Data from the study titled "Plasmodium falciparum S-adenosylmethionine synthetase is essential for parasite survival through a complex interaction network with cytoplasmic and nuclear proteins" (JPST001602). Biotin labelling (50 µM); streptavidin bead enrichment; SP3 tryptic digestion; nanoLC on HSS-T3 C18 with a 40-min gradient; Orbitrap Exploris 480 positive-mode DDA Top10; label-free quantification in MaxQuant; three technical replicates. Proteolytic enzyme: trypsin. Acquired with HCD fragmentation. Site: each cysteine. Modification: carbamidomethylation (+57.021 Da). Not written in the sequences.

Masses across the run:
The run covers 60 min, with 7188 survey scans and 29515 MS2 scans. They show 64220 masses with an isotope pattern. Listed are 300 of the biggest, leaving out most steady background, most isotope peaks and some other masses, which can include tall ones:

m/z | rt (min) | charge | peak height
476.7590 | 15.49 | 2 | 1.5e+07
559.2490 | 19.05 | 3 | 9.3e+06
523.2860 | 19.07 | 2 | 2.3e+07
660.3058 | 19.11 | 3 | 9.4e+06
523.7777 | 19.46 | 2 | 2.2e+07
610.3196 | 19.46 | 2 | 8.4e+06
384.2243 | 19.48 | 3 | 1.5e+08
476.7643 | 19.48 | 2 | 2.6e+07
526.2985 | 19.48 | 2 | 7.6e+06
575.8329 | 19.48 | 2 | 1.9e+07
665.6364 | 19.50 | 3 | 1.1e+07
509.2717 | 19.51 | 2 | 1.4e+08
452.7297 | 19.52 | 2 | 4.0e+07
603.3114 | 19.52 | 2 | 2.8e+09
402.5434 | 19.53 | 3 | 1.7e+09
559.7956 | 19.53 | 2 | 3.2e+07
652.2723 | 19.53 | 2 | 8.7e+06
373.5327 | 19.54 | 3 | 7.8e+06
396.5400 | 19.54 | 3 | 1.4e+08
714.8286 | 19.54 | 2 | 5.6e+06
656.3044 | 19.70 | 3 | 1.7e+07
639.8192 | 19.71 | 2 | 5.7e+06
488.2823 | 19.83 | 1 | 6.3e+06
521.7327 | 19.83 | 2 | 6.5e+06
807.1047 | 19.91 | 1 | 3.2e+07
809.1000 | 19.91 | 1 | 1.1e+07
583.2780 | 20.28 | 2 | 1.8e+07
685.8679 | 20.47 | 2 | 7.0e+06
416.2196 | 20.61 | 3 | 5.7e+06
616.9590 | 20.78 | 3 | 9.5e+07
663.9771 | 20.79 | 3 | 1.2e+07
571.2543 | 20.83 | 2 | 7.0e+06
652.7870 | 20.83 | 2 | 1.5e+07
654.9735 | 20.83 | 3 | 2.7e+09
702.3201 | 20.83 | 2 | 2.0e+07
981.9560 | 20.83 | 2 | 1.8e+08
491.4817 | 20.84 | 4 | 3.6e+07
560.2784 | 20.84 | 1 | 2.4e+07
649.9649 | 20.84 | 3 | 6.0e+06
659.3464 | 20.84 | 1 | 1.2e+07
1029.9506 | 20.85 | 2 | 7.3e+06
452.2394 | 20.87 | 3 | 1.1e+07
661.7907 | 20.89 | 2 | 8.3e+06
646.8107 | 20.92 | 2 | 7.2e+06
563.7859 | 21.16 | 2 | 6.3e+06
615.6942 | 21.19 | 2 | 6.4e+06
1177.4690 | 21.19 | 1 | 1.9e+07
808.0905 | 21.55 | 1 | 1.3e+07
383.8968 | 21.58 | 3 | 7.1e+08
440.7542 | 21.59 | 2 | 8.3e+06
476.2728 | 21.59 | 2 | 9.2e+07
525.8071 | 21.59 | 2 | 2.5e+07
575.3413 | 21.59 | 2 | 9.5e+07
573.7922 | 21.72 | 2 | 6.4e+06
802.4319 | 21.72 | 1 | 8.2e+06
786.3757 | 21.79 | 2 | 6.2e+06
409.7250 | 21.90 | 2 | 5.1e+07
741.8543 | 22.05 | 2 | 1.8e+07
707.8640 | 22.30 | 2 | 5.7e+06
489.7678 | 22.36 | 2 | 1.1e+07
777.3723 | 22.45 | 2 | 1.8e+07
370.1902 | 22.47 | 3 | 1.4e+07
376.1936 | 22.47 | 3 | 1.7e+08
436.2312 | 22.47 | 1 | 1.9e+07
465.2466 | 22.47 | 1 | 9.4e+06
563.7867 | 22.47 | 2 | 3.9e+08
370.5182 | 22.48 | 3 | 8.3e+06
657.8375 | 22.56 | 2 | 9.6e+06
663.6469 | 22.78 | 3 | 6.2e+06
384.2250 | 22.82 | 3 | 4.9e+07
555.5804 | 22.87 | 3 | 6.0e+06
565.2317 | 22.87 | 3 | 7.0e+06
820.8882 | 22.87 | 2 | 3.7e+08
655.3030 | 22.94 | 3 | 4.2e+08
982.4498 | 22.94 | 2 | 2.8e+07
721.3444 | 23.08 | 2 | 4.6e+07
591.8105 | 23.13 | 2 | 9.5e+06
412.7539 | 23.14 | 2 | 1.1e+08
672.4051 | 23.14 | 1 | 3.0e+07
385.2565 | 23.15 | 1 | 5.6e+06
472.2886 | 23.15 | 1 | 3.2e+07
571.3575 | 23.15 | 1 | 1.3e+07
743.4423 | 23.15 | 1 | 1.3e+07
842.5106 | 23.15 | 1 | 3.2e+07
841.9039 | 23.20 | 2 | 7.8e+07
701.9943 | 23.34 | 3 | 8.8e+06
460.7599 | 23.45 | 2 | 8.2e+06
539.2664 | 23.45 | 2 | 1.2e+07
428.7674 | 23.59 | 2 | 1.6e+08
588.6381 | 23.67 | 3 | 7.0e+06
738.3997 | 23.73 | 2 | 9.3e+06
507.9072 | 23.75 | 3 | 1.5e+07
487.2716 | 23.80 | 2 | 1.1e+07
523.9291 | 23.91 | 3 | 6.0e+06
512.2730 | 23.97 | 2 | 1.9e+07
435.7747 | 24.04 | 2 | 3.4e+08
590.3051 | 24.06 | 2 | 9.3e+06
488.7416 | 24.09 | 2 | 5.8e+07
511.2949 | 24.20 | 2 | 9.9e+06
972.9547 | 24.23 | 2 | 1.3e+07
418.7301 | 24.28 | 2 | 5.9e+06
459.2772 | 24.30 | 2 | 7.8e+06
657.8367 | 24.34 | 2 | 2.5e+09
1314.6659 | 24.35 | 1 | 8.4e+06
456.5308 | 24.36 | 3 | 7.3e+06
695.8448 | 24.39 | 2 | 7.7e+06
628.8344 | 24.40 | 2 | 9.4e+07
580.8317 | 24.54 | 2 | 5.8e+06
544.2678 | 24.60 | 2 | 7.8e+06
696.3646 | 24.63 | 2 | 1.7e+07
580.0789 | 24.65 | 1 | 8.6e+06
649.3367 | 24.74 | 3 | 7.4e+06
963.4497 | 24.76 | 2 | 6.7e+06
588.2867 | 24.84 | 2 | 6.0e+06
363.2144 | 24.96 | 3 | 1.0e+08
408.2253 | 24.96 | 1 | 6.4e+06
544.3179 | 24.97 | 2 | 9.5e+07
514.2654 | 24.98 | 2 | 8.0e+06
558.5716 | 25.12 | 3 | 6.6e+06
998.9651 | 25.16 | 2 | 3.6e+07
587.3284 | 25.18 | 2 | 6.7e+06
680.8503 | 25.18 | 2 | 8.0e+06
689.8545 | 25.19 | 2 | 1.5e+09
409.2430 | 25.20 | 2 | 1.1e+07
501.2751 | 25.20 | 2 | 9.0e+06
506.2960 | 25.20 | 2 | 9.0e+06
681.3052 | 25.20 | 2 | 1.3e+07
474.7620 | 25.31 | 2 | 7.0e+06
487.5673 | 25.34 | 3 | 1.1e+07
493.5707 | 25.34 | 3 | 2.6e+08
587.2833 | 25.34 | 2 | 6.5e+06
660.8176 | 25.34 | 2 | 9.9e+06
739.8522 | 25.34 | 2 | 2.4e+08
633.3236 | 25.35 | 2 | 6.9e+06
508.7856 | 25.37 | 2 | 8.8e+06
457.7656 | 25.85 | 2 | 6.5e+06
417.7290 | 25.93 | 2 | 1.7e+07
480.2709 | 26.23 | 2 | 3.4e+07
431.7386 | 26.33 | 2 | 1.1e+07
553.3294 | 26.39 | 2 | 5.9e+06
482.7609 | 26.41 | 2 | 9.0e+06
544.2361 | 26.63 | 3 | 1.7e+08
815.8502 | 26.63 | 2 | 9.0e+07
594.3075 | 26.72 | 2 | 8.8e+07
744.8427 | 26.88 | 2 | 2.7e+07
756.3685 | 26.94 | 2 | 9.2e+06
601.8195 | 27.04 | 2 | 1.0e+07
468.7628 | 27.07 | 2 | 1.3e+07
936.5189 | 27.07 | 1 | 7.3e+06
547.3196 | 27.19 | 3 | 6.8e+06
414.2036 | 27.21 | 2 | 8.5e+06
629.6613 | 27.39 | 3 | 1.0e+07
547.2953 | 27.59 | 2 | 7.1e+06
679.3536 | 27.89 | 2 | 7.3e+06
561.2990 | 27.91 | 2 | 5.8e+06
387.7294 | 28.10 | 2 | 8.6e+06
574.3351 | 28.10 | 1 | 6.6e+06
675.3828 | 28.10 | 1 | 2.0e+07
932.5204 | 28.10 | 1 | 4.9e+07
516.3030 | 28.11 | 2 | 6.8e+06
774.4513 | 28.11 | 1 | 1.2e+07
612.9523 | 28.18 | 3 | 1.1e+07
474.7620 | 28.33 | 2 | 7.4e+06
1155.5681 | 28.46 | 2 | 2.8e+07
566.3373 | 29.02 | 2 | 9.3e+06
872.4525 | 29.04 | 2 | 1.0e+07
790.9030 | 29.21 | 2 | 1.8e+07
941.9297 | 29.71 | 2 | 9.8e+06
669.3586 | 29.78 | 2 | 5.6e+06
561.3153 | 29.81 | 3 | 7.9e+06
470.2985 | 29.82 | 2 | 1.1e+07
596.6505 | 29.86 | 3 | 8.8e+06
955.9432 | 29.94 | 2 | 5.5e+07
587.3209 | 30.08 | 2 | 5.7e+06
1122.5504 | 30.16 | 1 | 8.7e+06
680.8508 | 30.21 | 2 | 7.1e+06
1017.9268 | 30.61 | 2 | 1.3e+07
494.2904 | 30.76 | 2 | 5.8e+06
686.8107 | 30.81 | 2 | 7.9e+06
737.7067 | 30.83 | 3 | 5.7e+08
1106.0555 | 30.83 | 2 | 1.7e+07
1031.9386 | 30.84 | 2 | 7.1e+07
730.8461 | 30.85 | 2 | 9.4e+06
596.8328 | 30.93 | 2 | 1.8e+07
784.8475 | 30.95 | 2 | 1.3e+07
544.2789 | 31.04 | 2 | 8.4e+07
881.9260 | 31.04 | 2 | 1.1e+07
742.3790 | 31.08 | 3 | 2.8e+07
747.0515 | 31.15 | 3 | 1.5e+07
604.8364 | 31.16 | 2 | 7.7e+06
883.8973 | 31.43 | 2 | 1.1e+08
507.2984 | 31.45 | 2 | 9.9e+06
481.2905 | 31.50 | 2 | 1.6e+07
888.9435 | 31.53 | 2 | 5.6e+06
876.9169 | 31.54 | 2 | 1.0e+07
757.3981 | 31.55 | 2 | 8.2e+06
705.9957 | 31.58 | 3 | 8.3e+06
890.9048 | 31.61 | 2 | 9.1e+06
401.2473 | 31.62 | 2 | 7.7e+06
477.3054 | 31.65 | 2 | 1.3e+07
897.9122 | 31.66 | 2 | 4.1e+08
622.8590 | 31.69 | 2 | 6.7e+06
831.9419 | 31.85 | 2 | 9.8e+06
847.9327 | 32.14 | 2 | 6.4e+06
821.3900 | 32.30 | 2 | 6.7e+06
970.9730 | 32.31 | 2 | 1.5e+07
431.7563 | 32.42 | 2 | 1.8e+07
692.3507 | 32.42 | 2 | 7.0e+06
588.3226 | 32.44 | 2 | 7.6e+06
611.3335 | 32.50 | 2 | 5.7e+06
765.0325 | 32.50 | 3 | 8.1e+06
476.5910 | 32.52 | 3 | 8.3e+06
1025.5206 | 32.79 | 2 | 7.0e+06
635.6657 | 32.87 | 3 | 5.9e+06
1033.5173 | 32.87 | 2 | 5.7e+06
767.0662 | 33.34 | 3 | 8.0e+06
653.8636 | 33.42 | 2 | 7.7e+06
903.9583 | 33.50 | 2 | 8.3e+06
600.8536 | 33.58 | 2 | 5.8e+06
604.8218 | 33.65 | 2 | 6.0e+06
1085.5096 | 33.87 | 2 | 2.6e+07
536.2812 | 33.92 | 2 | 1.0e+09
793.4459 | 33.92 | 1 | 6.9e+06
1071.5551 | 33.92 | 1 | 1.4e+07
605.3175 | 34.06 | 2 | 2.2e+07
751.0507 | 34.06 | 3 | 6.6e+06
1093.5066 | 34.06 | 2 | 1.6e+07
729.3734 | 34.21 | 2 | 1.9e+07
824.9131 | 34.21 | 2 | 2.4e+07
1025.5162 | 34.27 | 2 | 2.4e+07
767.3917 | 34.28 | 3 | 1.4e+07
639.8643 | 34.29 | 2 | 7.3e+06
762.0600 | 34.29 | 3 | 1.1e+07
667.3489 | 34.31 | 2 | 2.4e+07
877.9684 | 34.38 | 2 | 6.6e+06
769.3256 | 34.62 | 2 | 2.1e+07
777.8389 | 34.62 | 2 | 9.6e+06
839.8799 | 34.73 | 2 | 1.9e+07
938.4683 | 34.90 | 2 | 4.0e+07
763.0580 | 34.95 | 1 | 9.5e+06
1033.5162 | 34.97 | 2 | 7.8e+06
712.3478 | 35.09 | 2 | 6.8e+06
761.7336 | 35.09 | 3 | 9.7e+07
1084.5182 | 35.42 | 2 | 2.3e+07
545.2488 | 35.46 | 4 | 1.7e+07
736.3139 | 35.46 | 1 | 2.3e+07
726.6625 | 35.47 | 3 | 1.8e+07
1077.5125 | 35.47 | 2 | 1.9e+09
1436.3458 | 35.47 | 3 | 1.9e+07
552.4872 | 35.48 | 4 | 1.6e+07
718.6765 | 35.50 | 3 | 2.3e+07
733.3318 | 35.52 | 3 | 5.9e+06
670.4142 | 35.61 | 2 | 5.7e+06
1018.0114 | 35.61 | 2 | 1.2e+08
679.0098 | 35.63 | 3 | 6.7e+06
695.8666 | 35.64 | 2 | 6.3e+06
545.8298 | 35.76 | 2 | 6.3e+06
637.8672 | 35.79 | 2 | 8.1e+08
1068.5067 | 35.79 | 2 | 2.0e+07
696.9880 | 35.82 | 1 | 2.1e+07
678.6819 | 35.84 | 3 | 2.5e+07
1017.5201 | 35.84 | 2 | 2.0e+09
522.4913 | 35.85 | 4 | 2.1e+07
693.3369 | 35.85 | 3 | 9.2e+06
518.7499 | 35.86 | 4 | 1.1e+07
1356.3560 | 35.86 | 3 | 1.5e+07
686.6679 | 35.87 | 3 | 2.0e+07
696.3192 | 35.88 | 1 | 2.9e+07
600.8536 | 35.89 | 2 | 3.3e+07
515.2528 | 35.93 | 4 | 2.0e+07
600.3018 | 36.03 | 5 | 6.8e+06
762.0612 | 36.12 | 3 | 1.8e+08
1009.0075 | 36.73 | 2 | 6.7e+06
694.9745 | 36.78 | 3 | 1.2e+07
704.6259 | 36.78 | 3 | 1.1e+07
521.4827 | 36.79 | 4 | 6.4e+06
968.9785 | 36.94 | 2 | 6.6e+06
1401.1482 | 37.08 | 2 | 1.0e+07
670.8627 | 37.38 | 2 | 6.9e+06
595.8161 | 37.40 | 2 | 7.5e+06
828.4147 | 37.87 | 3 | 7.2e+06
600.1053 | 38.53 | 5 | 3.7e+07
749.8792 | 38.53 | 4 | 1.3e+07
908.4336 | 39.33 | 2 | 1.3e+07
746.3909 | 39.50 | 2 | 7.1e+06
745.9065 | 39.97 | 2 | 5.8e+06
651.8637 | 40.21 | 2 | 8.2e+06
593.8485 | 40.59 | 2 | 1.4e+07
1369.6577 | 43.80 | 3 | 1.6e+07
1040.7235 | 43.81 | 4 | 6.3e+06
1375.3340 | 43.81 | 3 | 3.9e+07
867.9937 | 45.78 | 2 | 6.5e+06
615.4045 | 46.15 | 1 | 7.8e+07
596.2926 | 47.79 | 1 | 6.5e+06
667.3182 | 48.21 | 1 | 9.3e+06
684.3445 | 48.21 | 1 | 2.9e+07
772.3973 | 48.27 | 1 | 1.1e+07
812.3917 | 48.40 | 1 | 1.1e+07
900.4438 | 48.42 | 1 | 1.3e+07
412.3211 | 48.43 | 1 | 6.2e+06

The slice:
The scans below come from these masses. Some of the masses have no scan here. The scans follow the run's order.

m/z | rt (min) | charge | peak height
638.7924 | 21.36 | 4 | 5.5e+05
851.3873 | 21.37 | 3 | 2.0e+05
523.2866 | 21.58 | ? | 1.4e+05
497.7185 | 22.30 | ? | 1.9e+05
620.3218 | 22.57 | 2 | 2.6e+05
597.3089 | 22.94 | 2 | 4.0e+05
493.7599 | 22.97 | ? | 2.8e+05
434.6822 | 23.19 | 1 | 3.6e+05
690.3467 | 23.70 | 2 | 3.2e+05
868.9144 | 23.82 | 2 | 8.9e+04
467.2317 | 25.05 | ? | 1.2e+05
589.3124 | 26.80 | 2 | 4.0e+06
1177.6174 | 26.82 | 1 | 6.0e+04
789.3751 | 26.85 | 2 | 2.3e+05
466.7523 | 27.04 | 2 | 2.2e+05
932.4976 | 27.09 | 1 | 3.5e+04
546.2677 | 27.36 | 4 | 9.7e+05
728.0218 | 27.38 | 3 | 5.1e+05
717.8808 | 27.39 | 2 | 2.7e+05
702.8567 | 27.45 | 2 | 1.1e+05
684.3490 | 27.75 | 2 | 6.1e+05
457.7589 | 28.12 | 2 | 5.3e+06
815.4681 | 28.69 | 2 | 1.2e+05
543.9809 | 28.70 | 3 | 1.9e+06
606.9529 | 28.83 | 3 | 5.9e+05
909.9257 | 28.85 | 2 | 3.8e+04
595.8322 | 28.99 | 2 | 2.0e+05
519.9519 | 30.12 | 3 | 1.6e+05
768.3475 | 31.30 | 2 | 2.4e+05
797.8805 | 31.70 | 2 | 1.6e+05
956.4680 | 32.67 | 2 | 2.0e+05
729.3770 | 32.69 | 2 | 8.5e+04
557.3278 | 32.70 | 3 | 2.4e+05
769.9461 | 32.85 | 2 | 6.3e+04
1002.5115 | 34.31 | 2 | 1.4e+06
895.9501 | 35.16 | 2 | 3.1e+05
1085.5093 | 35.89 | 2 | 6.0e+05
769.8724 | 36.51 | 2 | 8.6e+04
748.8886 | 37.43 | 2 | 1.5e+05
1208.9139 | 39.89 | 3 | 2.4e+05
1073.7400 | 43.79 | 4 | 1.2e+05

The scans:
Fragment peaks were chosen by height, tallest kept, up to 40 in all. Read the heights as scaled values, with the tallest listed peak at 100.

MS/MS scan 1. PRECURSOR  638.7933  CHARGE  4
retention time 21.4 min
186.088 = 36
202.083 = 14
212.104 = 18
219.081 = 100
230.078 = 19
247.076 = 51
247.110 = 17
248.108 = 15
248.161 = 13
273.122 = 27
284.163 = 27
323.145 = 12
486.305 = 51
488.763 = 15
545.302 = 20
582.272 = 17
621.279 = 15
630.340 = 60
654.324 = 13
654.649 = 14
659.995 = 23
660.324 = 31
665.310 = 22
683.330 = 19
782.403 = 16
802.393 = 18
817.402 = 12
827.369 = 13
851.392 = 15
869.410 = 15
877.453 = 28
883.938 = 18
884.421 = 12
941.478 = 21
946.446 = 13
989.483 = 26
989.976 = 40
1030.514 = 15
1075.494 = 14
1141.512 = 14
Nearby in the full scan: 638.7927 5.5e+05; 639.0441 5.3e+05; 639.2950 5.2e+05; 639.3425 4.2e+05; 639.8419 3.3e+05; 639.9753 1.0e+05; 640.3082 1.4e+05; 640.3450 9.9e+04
Marked peaks:
486.305	y4
817.402	y7 +TDD
946.446	y8 +E
1075.494	y9 +E
802.393	y14(2+)
883.938	y15(2+) +Y
989.483	y17(2+) +PN
659.995	y17(3+)
247.076	b2 +DM
219.081	a2
851.392	prec(3+)
660.324	y17(3+) isotope
989.976	y17(2+) isotope
Possible peptides:
  DMVNDPNYDSVKVEETDDPNKK | 90%

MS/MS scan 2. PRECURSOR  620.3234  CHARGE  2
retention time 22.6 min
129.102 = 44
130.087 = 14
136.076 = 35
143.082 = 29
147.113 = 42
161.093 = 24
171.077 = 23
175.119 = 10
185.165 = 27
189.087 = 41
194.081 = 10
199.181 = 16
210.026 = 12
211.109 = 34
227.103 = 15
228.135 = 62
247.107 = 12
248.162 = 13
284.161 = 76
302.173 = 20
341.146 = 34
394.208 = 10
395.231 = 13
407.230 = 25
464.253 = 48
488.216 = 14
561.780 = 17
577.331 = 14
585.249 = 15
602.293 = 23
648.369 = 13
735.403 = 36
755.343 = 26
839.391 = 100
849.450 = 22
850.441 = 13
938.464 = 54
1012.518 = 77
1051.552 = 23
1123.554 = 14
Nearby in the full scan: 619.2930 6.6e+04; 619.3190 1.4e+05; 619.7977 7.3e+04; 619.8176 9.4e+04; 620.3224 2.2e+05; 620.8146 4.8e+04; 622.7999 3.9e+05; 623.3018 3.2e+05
Marked peaks:
147.113	y1 +K
407.230	y3 +PY
464.253	y4 +G
577.331	y5 +L
648.369	y6 +A
735.403	y7 +S
849.450	y8 +N
1012.518	y9 +Y
228.135	b2 +VQ
129.102	y1-18
130.087	y1-17
1123.554	y10-17
561.780	y10-18(2+)
211.109	b2-17
488.216	b4-17
136.076	immonium Y
Possible peptides:
  VQYNSALGPYK | 99%

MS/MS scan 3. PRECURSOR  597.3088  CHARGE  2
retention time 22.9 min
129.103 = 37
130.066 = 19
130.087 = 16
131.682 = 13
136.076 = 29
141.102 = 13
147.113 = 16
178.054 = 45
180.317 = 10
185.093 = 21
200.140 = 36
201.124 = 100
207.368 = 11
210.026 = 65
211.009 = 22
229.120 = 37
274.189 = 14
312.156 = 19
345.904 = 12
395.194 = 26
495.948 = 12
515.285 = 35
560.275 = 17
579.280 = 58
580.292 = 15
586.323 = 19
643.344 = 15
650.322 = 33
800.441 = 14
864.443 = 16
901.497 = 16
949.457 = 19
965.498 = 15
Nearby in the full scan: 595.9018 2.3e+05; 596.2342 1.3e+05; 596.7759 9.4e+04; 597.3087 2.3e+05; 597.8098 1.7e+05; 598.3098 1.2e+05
Marked peaks:
147.113	y1 +K
395.194	y3 +TM[+15.9949]
579.280	y5 +PS
650.322	y6 +A
864.443	y8 +TL
965.498	y9 +T
229.120	b2 +DI
129.103	y1-18
130.087	y1-17
515.285	y5-64
586.323	y6-64
901.497	y9-64
312.156	b3-18
201.124	a2
Possible peptides:
  DITTLAPSTM[+15.9949]K | 99%

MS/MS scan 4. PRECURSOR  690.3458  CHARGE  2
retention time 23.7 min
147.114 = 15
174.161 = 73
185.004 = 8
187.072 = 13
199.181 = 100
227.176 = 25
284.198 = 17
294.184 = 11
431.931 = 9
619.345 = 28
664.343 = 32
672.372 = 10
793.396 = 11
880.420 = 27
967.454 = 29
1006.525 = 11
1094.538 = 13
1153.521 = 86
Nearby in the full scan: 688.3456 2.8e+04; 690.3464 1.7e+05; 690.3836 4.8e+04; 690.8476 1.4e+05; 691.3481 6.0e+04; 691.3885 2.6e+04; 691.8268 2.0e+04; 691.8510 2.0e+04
Marked peaks:
147.114	y1 +K
294.184	y2 +F
664.343	y7
793.396	y8 +E
880.420	y9 +S
967.454	y10 +S
1153.521	y12 +GE
227.176	b2 +LL
284.198	b3 +G
199.181	a2
187.072	GE internal
Possible peptides:
  LLGESSEGGANAFK | 99%

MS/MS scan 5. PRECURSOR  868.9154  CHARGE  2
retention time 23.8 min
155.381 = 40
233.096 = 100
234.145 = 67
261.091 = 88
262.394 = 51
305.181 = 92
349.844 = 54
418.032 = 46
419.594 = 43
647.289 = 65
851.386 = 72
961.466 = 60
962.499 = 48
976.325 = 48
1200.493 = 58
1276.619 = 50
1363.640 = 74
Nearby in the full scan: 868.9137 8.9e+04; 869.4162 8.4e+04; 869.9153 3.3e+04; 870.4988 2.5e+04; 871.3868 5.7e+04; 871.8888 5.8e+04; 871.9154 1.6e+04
Marked peaks:
234.145	y2 +SK
305.181	y3 +A
961.466	y9
1276.619	y12 +DSL
1363.640	y13 +S
261.091	b2 +EM
233.096	a2
Possible peptides:
  EMLSDSLNNSNNIASK | 90%

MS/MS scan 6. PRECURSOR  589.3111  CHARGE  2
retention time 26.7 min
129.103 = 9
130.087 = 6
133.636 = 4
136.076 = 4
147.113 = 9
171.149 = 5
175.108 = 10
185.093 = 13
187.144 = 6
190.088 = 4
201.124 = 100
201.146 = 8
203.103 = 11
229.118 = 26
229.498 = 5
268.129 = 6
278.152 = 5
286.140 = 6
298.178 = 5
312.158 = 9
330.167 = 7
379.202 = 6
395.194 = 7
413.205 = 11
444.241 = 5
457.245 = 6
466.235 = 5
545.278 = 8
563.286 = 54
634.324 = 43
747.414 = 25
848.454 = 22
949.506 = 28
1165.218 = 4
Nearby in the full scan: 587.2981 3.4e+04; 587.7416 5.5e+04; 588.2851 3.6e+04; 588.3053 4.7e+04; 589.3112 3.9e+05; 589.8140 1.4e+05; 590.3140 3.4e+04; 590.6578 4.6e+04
Against scan 3, the neutral mass is about 16.00 Da lighter. The peaks in common include that scan's b2 and y1. Shifted by that mass: scan 3's y3 to 379.202, y5 to 563.286, y6 to 634.324, y8 to 848.454, y9 to 949.506.
Marked peaks:
147.113	y1 +K
278.152	y2 +M
379.202	y3 +T
466.235	y4 +S
563.286	y5 +P
634.324	y6 +A
747.414	y7 +L
848.454	y8 +T
949.506	y9 +T
229.118	b2 +DI
330.167	b3 +T
129.103	y1-18
130.087	y1-17
545.278	y5-18
312.158	b3-18
413.205	b4-18
201.124	a2
175.108	TT-28 internal
185.093	PS internal
203.103	TT internal
268.129	PST-18 internal
286.140	PST internal
Possible peptides:
  DITTLAPSTMK | 99%

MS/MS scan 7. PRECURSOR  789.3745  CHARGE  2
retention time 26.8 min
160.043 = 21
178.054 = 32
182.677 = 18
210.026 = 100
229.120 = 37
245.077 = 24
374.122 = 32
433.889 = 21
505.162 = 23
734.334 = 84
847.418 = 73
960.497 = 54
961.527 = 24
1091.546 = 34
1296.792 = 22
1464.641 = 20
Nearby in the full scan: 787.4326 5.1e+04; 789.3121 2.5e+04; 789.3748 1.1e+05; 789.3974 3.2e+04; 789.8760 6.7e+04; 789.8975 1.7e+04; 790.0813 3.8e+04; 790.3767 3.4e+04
Marked peaks:
734.334	y6
847.418	y7 +L
960.497	y8 +L
1091.546	y9 +M
1464.641	y12 +DEE
229.120	b2 +LD
245.077	DE internal
374.122	DEE internal
505.162	DEEM internal
Possible peptides:
  LDEEMLLSENQEK | 99%

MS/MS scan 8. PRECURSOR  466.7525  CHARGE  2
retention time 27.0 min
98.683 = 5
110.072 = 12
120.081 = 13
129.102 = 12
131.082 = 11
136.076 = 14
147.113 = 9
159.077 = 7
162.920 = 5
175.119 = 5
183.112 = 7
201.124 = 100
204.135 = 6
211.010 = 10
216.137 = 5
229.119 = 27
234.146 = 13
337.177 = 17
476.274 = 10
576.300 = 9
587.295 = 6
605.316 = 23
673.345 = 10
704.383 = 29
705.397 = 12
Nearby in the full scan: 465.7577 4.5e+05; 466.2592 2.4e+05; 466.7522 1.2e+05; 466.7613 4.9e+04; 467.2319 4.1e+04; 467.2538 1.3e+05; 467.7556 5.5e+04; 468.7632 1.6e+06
Marked peaks:
147.113	y1 +K
234.146	y2 +S
476.274	y4 +EL
605.316	y5 +E
704.383	y6 +V
229.119	b2 +DL
129.102	y1-18
216.137	y2-18
201.124	a2
Possible peptides:
  DLVEELSK | 90%

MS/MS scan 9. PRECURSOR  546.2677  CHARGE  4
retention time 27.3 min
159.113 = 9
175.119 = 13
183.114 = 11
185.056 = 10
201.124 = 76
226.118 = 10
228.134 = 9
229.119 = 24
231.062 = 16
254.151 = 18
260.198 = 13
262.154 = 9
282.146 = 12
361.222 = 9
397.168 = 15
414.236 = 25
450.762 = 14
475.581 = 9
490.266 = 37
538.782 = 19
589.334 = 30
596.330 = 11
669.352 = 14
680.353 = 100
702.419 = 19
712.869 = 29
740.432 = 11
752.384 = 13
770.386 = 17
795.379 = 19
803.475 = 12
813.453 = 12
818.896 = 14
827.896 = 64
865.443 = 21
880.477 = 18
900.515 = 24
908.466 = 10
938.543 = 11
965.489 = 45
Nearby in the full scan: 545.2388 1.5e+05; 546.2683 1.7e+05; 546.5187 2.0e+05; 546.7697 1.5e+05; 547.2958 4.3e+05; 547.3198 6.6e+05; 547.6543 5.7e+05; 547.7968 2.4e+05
Marked peaks:
260.198	y2 +LK
752.384	y6
880.477	y7 +K
669.352	y11(2+)
712.869	y12(2+) +S
475.581	y12(3+)
770.386	y13(2+) +D
827.896	y14(2+) +D
818.896	y14-18(2+)
282.146	b3-18
397.168	b4-18
Possible peptides:
  EGLDIDDSEEAKKDFETLK | 90%

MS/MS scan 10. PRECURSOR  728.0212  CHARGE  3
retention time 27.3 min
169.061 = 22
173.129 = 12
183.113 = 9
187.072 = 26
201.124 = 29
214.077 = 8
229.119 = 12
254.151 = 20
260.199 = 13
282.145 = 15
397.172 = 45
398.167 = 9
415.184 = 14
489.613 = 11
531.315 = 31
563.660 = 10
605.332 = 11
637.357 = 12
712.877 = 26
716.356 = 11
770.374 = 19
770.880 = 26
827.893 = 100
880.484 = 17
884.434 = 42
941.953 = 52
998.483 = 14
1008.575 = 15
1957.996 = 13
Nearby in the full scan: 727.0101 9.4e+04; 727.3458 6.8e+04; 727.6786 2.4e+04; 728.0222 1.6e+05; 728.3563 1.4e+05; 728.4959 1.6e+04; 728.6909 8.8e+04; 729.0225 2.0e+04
The same neutral mass as scan 9, in a different charge state and at about the same time. Shared peaks include that scan's y2, y7, y12(2+), y13(2+) and y14(2+).
Marked peaks:
260.199	y2 +LK
637.357	y5 +FET
880.484	y7 +KD
1008.575	y8 +K
712.877	y12(2+)
770.374	y13(2+) +D
827.893	y14(2+) +D
884.434	y15(2+) +I
941.953	y16(2+) +D
998.483	y17(2+) +L
187.072	b2 +EG
415.184	b4 +LD
169.061	b2-18
282.145	b3-18
397.172	b4-18
201.124	LD-28 internal
229.119	LD internal
770.880	y13(2+) isotope
Possible peptides:
  EGLDIDDSEEAKKDFETLK | 99%

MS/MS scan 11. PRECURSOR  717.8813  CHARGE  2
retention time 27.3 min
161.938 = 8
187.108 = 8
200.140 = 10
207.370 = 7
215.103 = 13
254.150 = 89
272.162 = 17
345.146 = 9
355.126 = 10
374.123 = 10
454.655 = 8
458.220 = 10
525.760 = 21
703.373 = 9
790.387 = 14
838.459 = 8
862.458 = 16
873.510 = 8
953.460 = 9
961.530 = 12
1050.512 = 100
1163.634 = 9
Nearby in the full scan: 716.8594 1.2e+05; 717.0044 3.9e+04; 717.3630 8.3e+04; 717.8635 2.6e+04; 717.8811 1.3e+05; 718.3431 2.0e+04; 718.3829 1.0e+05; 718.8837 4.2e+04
Marked peaks:
703.373	y6
790.387	y7 +S
953.460	y8 +Y
1050.512	y9 +P
525.760	y9(2+)
272.162	b3 +GTI
254.150	b3-18
Possible peptides:
  GTIIPYSAEVEQK | 90%

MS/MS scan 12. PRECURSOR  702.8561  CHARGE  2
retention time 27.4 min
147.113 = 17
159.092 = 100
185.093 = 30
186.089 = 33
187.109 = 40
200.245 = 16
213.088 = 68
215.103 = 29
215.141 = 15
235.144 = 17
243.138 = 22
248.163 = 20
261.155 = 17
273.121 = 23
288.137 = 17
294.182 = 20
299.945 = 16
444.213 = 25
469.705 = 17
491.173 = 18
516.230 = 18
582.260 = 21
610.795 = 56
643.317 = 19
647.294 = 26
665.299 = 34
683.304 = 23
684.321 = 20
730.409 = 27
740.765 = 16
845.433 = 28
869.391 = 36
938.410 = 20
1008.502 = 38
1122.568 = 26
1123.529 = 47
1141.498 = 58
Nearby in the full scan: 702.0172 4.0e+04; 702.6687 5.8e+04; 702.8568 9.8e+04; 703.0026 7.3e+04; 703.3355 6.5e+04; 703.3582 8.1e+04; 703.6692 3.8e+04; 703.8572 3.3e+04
Marked peaks:
147.113	y1 +K
261.155	y2 +N
730.409	y7
845.433	y8 +D
1008.502	y9 +Y
1123.529	y10 +D
610.795	y11(2+) +P
Possible peptides:
  LAPDYDALDVANK | 99%

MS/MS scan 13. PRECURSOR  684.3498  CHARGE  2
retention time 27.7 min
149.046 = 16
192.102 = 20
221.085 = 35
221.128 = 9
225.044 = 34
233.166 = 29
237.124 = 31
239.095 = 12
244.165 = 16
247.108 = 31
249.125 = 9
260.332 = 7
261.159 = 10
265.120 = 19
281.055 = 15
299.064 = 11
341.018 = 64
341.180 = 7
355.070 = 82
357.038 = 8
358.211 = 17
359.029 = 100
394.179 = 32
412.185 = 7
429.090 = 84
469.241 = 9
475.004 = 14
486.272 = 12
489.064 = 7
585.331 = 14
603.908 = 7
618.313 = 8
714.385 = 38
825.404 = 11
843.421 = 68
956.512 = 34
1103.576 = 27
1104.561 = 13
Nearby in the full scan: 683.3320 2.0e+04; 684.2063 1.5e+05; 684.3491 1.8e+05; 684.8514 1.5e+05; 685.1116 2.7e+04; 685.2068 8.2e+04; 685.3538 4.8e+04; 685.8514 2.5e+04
Marked peaks:
244.165	y2 +PK
358.211	y3 +N
486.272	y4 +Q
585.331	y5 +V
714.385	y6 +E
843.421	y7 +E
956.512	y8 +I
1103.576	y9 +F
265.120	b2 +YT
412.185	b3 +F
341.180	y3-17
469.241	y4-17
825.404	y7-18
247.108	b2-18
394.179	b3-18
237.124	a2
Possible peptides:
  YTFIEEVQNPK | 99%

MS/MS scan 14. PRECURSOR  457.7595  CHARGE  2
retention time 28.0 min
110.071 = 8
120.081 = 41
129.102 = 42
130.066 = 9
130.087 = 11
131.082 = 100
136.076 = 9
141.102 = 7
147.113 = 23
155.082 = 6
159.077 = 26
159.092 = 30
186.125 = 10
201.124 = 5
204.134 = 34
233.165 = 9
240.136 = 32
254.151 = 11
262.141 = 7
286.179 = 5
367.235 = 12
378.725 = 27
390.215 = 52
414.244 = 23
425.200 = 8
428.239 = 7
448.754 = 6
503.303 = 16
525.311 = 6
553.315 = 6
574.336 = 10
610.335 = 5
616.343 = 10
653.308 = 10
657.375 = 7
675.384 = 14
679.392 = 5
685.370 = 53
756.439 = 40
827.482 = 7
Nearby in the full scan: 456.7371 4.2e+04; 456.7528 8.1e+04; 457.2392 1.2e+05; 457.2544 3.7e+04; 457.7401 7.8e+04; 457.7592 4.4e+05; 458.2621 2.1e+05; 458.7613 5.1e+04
Marked peaks:
147.113	y1 +K
204.134	y2 +G
390.215	y3 +W
503.303	y4 +L
827.482	y7 +NPL
414.244	y7(2+)
525.311	b5
129.102	y1-18
130.087	y1-17
186.125	y2-18
448.754	prec-18(2+)
159.092	immonium W
Possible peptides:
  SNPLLWGK | 98%

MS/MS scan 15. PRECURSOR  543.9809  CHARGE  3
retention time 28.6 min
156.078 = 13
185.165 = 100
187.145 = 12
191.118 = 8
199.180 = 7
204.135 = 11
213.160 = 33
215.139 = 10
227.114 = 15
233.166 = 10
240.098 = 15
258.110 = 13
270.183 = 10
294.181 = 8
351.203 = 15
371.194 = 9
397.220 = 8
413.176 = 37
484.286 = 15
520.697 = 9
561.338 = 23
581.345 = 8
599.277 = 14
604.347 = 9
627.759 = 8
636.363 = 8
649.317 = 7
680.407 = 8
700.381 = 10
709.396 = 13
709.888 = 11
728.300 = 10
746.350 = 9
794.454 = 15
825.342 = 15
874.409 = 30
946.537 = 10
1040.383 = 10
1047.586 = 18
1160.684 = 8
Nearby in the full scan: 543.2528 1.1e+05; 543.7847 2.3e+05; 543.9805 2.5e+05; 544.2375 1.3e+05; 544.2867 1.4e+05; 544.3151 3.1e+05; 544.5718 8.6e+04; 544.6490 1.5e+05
Marked peaks:
204.135	y2 +GK
351.203	y3 +F
561.338	y5 +PI
946.537	y8 +EQK
1047.586	y9 +T
1160.684	y10 +L
709.396	y12(2+) +EQ
213.160	b2 +VL
636.363	y11-17(2+)
700.381	y12-18(2+)
185.165	a2
187.145	LT-28 internal
215.139	LT internal
240.098	EQ-18 internal
258.110	EQ internal
371.194	LEQ internal
Possible peptides:
  VLEQLTEQKPIFGK | 99%

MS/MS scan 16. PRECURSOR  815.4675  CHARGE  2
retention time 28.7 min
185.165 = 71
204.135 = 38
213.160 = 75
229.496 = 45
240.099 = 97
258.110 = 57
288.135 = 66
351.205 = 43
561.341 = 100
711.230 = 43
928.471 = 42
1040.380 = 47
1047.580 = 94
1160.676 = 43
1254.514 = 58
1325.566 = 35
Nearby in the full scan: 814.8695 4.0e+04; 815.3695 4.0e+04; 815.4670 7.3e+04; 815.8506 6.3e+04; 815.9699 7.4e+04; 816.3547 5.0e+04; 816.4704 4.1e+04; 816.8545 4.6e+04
The same neutral mass as scan 15, in a different charge state and at about the same time. Recurring here: scan 15's b2, y2, y3, y5, y9 and y10.
Marked peaks:
204.135	y2 +GK
351.205	y3 +F
561.341	y5 +PI
1047.580	y9
1160.676	y10 +L
213.160	b2 +VL
185.165	a2
240.099	EQ-18 internal
258.110	EQ internal
Possible peptides:
  VLEQLTEQKPIFGK | 90%

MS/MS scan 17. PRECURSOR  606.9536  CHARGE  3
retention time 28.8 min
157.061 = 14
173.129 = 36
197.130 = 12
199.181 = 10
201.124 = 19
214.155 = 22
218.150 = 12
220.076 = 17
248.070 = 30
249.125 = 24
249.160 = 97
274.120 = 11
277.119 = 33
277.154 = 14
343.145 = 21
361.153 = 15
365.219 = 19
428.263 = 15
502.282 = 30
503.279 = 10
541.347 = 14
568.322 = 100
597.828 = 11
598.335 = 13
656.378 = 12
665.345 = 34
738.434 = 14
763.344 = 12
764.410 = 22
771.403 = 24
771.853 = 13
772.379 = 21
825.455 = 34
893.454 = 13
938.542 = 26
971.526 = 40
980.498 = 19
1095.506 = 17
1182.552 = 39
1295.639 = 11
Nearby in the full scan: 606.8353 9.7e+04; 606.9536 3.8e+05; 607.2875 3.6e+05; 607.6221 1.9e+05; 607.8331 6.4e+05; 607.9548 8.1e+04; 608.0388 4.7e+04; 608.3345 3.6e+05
Marked peaks:
218.150	y2 +AK
365.219	y3 +F
502.282	y4 +H
665.345	y5 +Y
764.410	y6 +V
893.454	y7 +E
980.498	y8 +S
1095.506	y9 +D
1182.552	y10 +S
1295.639	y11 +L
771.853	y13(2+) +CS
277.154	b2 +YL
201.124	y2-17
763.344	y13-17(2+)
249.160	a2
343.145	LCS-18 internal
361.153	LCS internal
Possible peptides:
  YLCSLSDSEVYHFAK | 99%

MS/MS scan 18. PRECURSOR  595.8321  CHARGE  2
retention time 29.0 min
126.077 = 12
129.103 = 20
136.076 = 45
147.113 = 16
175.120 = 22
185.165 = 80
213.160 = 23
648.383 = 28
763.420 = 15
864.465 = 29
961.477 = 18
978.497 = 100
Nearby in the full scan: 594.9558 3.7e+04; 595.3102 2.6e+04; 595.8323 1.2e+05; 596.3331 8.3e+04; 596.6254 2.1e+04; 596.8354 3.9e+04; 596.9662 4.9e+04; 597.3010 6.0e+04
Marked peaks:
175.120	y1 +R
648.383	y5
763.420	y6 +D
864.465	y7 +T
978.497	y8 +N
213.160	b2 +IV
961.477	y8-17
185.165	a2
Possible peptides:
  IVNTDNFLVR | 99%

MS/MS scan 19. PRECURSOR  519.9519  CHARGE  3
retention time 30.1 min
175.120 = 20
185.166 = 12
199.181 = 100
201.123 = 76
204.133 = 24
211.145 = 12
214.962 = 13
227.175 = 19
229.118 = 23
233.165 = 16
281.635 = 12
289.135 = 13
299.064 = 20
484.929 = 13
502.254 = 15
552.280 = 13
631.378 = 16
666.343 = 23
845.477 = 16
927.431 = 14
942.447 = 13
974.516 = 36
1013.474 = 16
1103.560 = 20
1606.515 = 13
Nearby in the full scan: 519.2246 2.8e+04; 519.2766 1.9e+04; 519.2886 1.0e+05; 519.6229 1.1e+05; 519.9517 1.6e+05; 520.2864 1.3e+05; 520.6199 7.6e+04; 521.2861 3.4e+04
Marked peaks:
631.378	y5
845.477	y7 +DV
974.516	y8 +E
1103.560	y9 +E
552.280	y9(2+)
666.343	y11(2+) +DL
227.175	b2 +IL
199.181	a2
201.123	LD-28 internal
229.118	LD internal
Possible peptides:
  ILDLEEDVLNKEK | 90%

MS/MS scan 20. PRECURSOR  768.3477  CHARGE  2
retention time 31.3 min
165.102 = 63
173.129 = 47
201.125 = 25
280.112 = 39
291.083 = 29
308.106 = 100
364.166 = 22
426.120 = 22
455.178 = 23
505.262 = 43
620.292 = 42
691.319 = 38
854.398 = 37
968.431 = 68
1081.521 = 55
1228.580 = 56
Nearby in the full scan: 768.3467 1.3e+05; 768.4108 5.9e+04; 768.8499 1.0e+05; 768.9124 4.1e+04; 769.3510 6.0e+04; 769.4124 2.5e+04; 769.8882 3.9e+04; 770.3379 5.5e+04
Marked peaks:
505.262	y5
620.292	y6 +D
691.319	y7 +A
854.398	y8 +Y
968.431	y9 +N
1081.521	y10 +I
1228.580	y11 +F
308.106	b2 +FC
455.178	b3 +F
201.125	y2-17
280.112	a2
Possible peptides:
  FCFINYADAESAK | 99%

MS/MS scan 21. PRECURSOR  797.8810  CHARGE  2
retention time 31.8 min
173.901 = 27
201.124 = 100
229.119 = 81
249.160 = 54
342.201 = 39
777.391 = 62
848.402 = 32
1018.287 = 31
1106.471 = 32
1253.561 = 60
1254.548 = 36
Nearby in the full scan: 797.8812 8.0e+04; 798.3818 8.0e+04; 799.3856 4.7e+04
Marked peaks:
848.402	y7
1106.471	y9 +EE
1253.561	y10 +F
229.119	b2 +DI
342.201	b3 +I
201.124	a2
Possible peptides:
  DIIFEEDLTNEEK | 90%

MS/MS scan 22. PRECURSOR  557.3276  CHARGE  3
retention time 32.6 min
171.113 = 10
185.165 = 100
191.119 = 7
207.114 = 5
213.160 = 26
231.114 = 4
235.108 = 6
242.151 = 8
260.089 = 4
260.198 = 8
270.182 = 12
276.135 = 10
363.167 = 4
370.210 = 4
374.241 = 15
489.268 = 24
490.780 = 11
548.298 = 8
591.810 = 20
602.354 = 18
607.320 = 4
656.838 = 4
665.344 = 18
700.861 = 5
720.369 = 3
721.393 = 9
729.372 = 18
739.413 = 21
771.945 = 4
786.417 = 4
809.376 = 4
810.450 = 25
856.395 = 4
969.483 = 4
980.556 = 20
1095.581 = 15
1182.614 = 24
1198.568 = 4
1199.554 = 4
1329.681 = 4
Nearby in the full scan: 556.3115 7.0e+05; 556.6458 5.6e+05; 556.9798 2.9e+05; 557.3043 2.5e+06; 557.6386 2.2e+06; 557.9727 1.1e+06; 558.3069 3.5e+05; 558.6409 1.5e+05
Marked peaks:
374.241	y3 +INK
489.268	y4 +D
602.354	y5 +I
739.413	y6 +H
370.210	y6(2+)
Possible peptides:
  LKKLYTSPHIDINK | 90%

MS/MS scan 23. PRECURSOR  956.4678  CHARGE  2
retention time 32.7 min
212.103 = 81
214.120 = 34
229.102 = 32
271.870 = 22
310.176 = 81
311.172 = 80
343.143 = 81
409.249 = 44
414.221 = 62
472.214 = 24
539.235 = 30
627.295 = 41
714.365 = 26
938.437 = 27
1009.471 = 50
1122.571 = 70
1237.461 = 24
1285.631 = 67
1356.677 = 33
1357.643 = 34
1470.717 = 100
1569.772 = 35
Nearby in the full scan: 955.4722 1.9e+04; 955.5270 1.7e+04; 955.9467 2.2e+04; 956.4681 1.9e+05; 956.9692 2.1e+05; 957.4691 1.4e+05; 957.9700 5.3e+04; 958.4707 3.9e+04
Marked peaks:
310.176	y2 +YK
409.249	y3 +V
1009.471	y8
1122.571	y9 +I
1285.631	y10 +Y
1356.677	y11 +A
1470.717	y12 +N
1569.772	y13 +V
229.102	b2 +MP
343.143	b3 +N
627.295	b6 +VNA
539.235	b5-17
212.103	PN internal
214.120	NV internal
311.172	PNV internal
Possible peptides:
  MPNVNAYIENDEIVYK | 99%

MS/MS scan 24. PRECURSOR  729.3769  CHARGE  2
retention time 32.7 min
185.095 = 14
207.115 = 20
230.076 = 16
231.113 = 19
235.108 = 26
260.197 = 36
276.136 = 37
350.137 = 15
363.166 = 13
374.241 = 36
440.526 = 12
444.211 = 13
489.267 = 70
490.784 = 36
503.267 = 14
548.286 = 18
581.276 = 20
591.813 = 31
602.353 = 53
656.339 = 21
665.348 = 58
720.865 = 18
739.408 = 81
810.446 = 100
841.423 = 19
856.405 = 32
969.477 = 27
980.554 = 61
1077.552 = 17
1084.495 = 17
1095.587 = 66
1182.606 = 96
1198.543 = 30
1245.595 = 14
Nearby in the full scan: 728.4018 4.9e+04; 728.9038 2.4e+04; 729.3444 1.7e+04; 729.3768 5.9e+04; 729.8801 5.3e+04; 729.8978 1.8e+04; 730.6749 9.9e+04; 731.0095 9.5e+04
Marked peaks:
260.197	y2 +LK
374.241	y3 +N
489.267	y4 +D
602.353	y5 +I
856.405	b8
969.477	b9 +I
1084.495	b10 +D
1198.543	b11 +N
720.865	prec-17(2+)
444.211	TIDN internal
Possible peptides:
  DIDPNSITIDNLK | 90%

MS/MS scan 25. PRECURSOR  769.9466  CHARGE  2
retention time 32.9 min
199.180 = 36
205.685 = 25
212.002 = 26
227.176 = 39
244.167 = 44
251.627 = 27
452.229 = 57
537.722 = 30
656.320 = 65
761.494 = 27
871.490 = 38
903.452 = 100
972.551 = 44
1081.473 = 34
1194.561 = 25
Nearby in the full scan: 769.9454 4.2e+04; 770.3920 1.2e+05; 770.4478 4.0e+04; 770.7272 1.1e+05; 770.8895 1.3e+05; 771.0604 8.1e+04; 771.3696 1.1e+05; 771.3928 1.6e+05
Marked peaks:
244.167	y2 +PK
871.490	y9
227.176	b2 +LL
199.180	a2
Possible peptides:
  LLEAQIATGGIIDPK | 60%
  other | 40%

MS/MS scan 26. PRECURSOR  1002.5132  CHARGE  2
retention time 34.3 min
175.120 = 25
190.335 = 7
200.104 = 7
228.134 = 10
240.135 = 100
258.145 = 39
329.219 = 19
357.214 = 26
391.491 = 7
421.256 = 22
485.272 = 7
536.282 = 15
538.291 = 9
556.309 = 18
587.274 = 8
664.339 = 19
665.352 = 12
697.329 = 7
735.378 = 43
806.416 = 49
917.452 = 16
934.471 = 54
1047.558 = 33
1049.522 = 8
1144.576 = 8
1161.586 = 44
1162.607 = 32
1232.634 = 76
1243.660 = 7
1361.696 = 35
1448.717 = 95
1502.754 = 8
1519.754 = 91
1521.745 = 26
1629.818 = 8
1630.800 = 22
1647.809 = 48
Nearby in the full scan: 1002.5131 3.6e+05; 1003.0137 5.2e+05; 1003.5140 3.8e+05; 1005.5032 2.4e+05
Marked peaks:
175.120	y1 +R
421.256	y3 +FV
536.282	y4 +D
664.339	y5 +Q
735.378	y6 +A
806.416	y7 +A
934.471	y8 +Q
1047.558	y9 +L
1232.634	y11 +AN
1448.717	y13 +SE
1519.754	y14 +A
1647.809	y15 +Q
258.145	b3 +GSL
357.214	b4 +V
485.272	b5 +Q
556.309	b6 +A
917.452	y8-17
1144.576	y10-17
240.135	b3-18
329.219	a4
200.104	QA internal
228.134	VQ internal
Possible peptides:
  GSLVQASEANLQAAQDFVR | 99%

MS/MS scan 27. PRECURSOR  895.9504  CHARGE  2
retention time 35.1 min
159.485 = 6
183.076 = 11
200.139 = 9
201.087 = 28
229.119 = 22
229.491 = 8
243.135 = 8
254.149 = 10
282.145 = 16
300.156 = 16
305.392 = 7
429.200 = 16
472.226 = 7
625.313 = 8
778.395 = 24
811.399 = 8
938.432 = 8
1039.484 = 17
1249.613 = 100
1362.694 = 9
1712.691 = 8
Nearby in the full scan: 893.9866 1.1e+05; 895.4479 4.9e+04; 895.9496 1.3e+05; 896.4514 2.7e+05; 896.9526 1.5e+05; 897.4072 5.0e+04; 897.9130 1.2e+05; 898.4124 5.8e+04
Marked peaks:
778.395	y6
938.432	y7 +C
1039.484	y8 +T
1249.613	y10 +PL
625.313	y10(2+)
1362.694	y11 +L
201.087	b2 +EA
300.156	b3 +V
429.200	b4 +E
183.076	b2-18
282.145	b3-18
229.119	VE internal
243.135	EL internal
472.226	PLTC internal
Possible peptides:
  EAVELPLTCPELYEK | 99%

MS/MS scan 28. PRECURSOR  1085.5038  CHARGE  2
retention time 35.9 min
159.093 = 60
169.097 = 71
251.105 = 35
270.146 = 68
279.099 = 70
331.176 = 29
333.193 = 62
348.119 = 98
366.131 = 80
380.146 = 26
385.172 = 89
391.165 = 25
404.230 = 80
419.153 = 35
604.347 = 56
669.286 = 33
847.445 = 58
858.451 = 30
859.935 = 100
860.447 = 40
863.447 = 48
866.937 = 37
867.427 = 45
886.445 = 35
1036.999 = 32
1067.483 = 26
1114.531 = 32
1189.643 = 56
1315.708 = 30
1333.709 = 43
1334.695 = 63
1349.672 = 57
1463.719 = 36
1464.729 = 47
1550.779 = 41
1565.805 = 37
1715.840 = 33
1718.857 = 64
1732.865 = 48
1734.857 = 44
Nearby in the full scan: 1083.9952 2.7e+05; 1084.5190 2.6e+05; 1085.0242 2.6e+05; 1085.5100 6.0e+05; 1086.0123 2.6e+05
Marked peaks: none made
Possible peptides: unidentified

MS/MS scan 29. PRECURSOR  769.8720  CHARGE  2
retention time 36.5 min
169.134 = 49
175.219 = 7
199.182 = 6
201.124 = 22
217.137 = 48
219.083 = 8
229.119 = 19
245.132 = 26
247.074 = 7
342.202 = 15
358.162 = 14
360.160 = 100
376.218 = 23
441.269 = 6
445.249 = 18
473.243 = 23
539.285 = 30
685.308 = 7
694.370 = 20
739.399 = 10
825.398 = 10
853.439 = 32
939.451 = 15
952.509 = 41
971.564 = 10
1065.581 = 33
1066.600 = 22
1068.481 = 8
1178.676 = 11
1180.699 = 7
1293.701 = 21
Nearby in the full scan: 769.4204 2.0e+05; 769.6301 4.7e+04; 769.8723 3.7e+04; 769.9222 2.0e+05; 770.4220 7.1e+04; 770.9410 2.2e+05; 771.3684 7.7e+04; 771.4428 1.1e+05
Marked peaks:
694.370	y5
825.398	y6 +M
939.451	y7 +N
1068.481	y8 +E
229.119	b2 +ID
358.162	b3 +E
201.124	a2
Possible peptides:
  IDELENMPQFFR | 99%
Further peaks fit a co-eluting peptide: LMDIIVNSLYTQK, charge 2, m/z 769.42; its peaks: b2 245.132, b3 360.160, y3 376.218, b4 473.243, y4 539.285, y6 739.399, y7 853.439, y8 952.509, y10 1178.676, y11 1293.701

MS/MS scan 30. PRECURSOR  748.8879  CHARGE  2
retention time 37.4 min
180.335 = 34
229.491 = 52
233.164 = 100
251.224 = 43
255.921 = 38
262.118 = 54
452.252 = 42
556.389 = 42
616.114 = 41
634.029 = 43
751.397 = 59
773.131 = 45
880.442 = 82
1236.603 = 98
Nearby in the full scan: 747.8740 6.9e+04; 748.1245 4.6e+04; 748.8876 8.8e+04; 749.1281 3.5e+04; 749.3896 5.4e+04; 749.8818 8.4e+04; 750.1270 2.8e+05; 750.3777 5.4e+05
Marked peaks:
452.252	y4
751.397	y7 +ALD
880.442	y8 +E
1236.603	y11 +NEL
233.164	a2
262.118	FN internal
Possible peptides:
  IFNELEALDFSAK | 90%

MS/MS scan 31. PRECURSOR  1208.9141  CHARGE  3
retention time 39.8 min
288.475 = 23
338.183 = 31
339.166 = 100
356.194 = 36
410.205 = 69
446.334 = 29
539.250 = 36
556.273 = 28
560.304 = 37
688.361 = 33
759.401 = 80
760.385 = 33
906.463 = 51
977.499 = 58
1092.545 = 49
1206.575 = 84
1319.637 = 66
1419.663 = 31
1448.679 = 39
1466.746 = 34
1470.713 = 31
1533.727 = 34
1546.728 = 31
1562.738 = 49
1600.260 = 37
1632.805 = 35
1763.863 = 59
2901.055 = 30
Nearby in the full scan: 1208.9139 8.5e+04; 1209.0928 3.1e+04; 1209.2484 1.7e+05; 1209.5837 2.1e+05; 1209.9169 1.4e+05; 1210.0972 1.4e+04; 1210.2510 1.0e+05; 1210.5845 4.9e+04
Marked peaks:
560.304	y5
688.361	y6 +Q
759.401	y7 +A
906.463	y8 +F
977.499	y9 +A
1092.545	y10 +D
1206.575	y11 +N
1319.637	y12 +L
1448.679	y13 +E
1562.738	y14 +N
356.194	b3 +QVQ
556.273	b5 +AE
338.183	b3-18
339.166	b3-17
410.205	b4-17
539.250	b5-17
Possible peptides:
  QVQAEMGQIDSDKDGFISLNELNDAFAQNLDAK | 90%

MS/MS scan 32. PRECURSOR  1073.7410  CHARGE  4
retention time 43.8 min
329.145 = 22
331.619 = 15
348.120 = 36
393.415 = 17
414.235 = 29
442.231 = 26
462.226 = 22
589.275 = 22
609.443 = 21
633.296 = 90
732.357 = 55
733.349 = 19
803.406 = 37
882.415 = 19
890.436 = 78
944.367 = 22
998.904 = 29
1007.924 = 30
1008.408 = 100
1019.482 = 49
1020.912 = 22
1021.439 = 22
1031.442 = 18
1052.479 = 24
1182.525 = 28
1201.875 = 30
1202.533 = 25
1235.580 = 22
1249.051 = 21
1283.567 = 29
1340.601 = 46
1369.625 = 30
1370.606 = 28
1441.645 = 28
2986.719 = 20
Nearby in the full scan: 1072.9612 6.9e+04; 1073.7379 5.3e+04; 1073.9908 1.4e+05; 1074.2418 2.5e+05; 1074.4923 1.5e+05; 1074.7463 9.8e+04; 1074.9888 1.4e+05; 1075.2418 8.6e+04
Marked peaks: none made
Possible peptides: none found

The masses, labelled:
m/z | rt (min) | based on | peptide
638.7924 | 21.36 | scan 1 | DMVNDPNYDSVKVEETDDPNKK
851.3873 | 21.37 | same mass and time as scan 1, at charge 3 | DMVNDPNYDSVKVEETDDPNKK
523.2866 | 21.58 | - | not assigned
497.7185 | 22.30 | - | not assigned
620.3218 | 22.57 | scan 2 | VQYNSALGPYK
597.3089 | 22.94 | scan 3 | DITTLAPSTM[+15.9949]K
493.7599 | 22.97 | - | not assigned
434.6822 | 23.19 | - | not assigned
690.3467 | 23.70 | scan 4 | LLGESSEGGANAFK
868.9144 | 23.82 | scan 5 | EMLSDSLNNSNNIASK
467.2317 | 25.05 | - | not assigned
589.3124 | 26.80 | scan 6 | DITTLAPSTMK
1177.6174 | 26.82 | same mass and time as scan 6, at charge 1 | DITTLAPSTMK
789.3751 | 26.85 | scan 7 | LDEEMLLSENQEK
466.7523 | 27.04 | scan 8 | DLVEELSK
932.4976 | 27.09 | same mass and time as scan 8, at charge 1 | DLVEELSK
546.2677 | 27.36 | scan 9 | EGLDIDDSEEAKKDFETLK
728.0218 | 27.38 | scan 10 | EGLDIDDSEEAKKDFETLK
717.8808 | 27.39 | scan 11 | GTIIPYSAEVEQK
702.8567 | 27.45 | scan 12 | LAPDYDALDVANK
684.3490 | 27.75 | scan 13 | YTFIEEVQNPK
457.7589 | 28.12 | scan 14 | SNPLLWGK
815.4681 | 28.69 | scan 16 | VLEQLTEQKPIFGK
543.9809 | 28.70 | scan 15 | VLEQLTEQKPIFGK
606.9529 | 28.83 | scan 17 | YLCSLSDSEVYHFAK
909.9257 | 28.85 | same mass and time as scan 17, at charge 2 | YLCSLSDSEVYHFAK
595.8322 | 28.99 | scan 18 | IVNTDNFLVR
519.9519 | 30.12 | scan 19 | ILDLEEDVLNKEK
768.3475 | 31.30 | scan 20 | FCFINYADAESAK
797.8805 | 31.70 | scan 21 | DIIFEEDLTNEEK
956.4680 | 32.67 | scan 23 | MPNVNAYIENDEIVYK
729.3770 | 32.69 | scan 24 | DIDPNSITIDNLK
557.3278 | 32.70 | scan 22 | LKKLYTSPHIDINK
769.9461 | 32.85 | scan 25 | LLEAQIATGGIIDPK (uncertain)
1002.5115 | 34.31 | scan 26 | GSLVQASEANLQAAQDFVR
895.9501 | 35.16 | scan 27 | EAVELPLTCPELYEK
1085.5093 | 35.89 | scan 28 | not assigned
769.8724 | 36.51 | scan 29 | IDELENMPQFFR
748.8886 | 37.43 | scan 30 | IFNELEALDFSAK
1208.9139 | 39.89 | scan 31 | QVQAEMGQIDSDKDGFISLNELNDAFAQNLDAK
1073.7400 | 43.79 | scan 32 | not assigned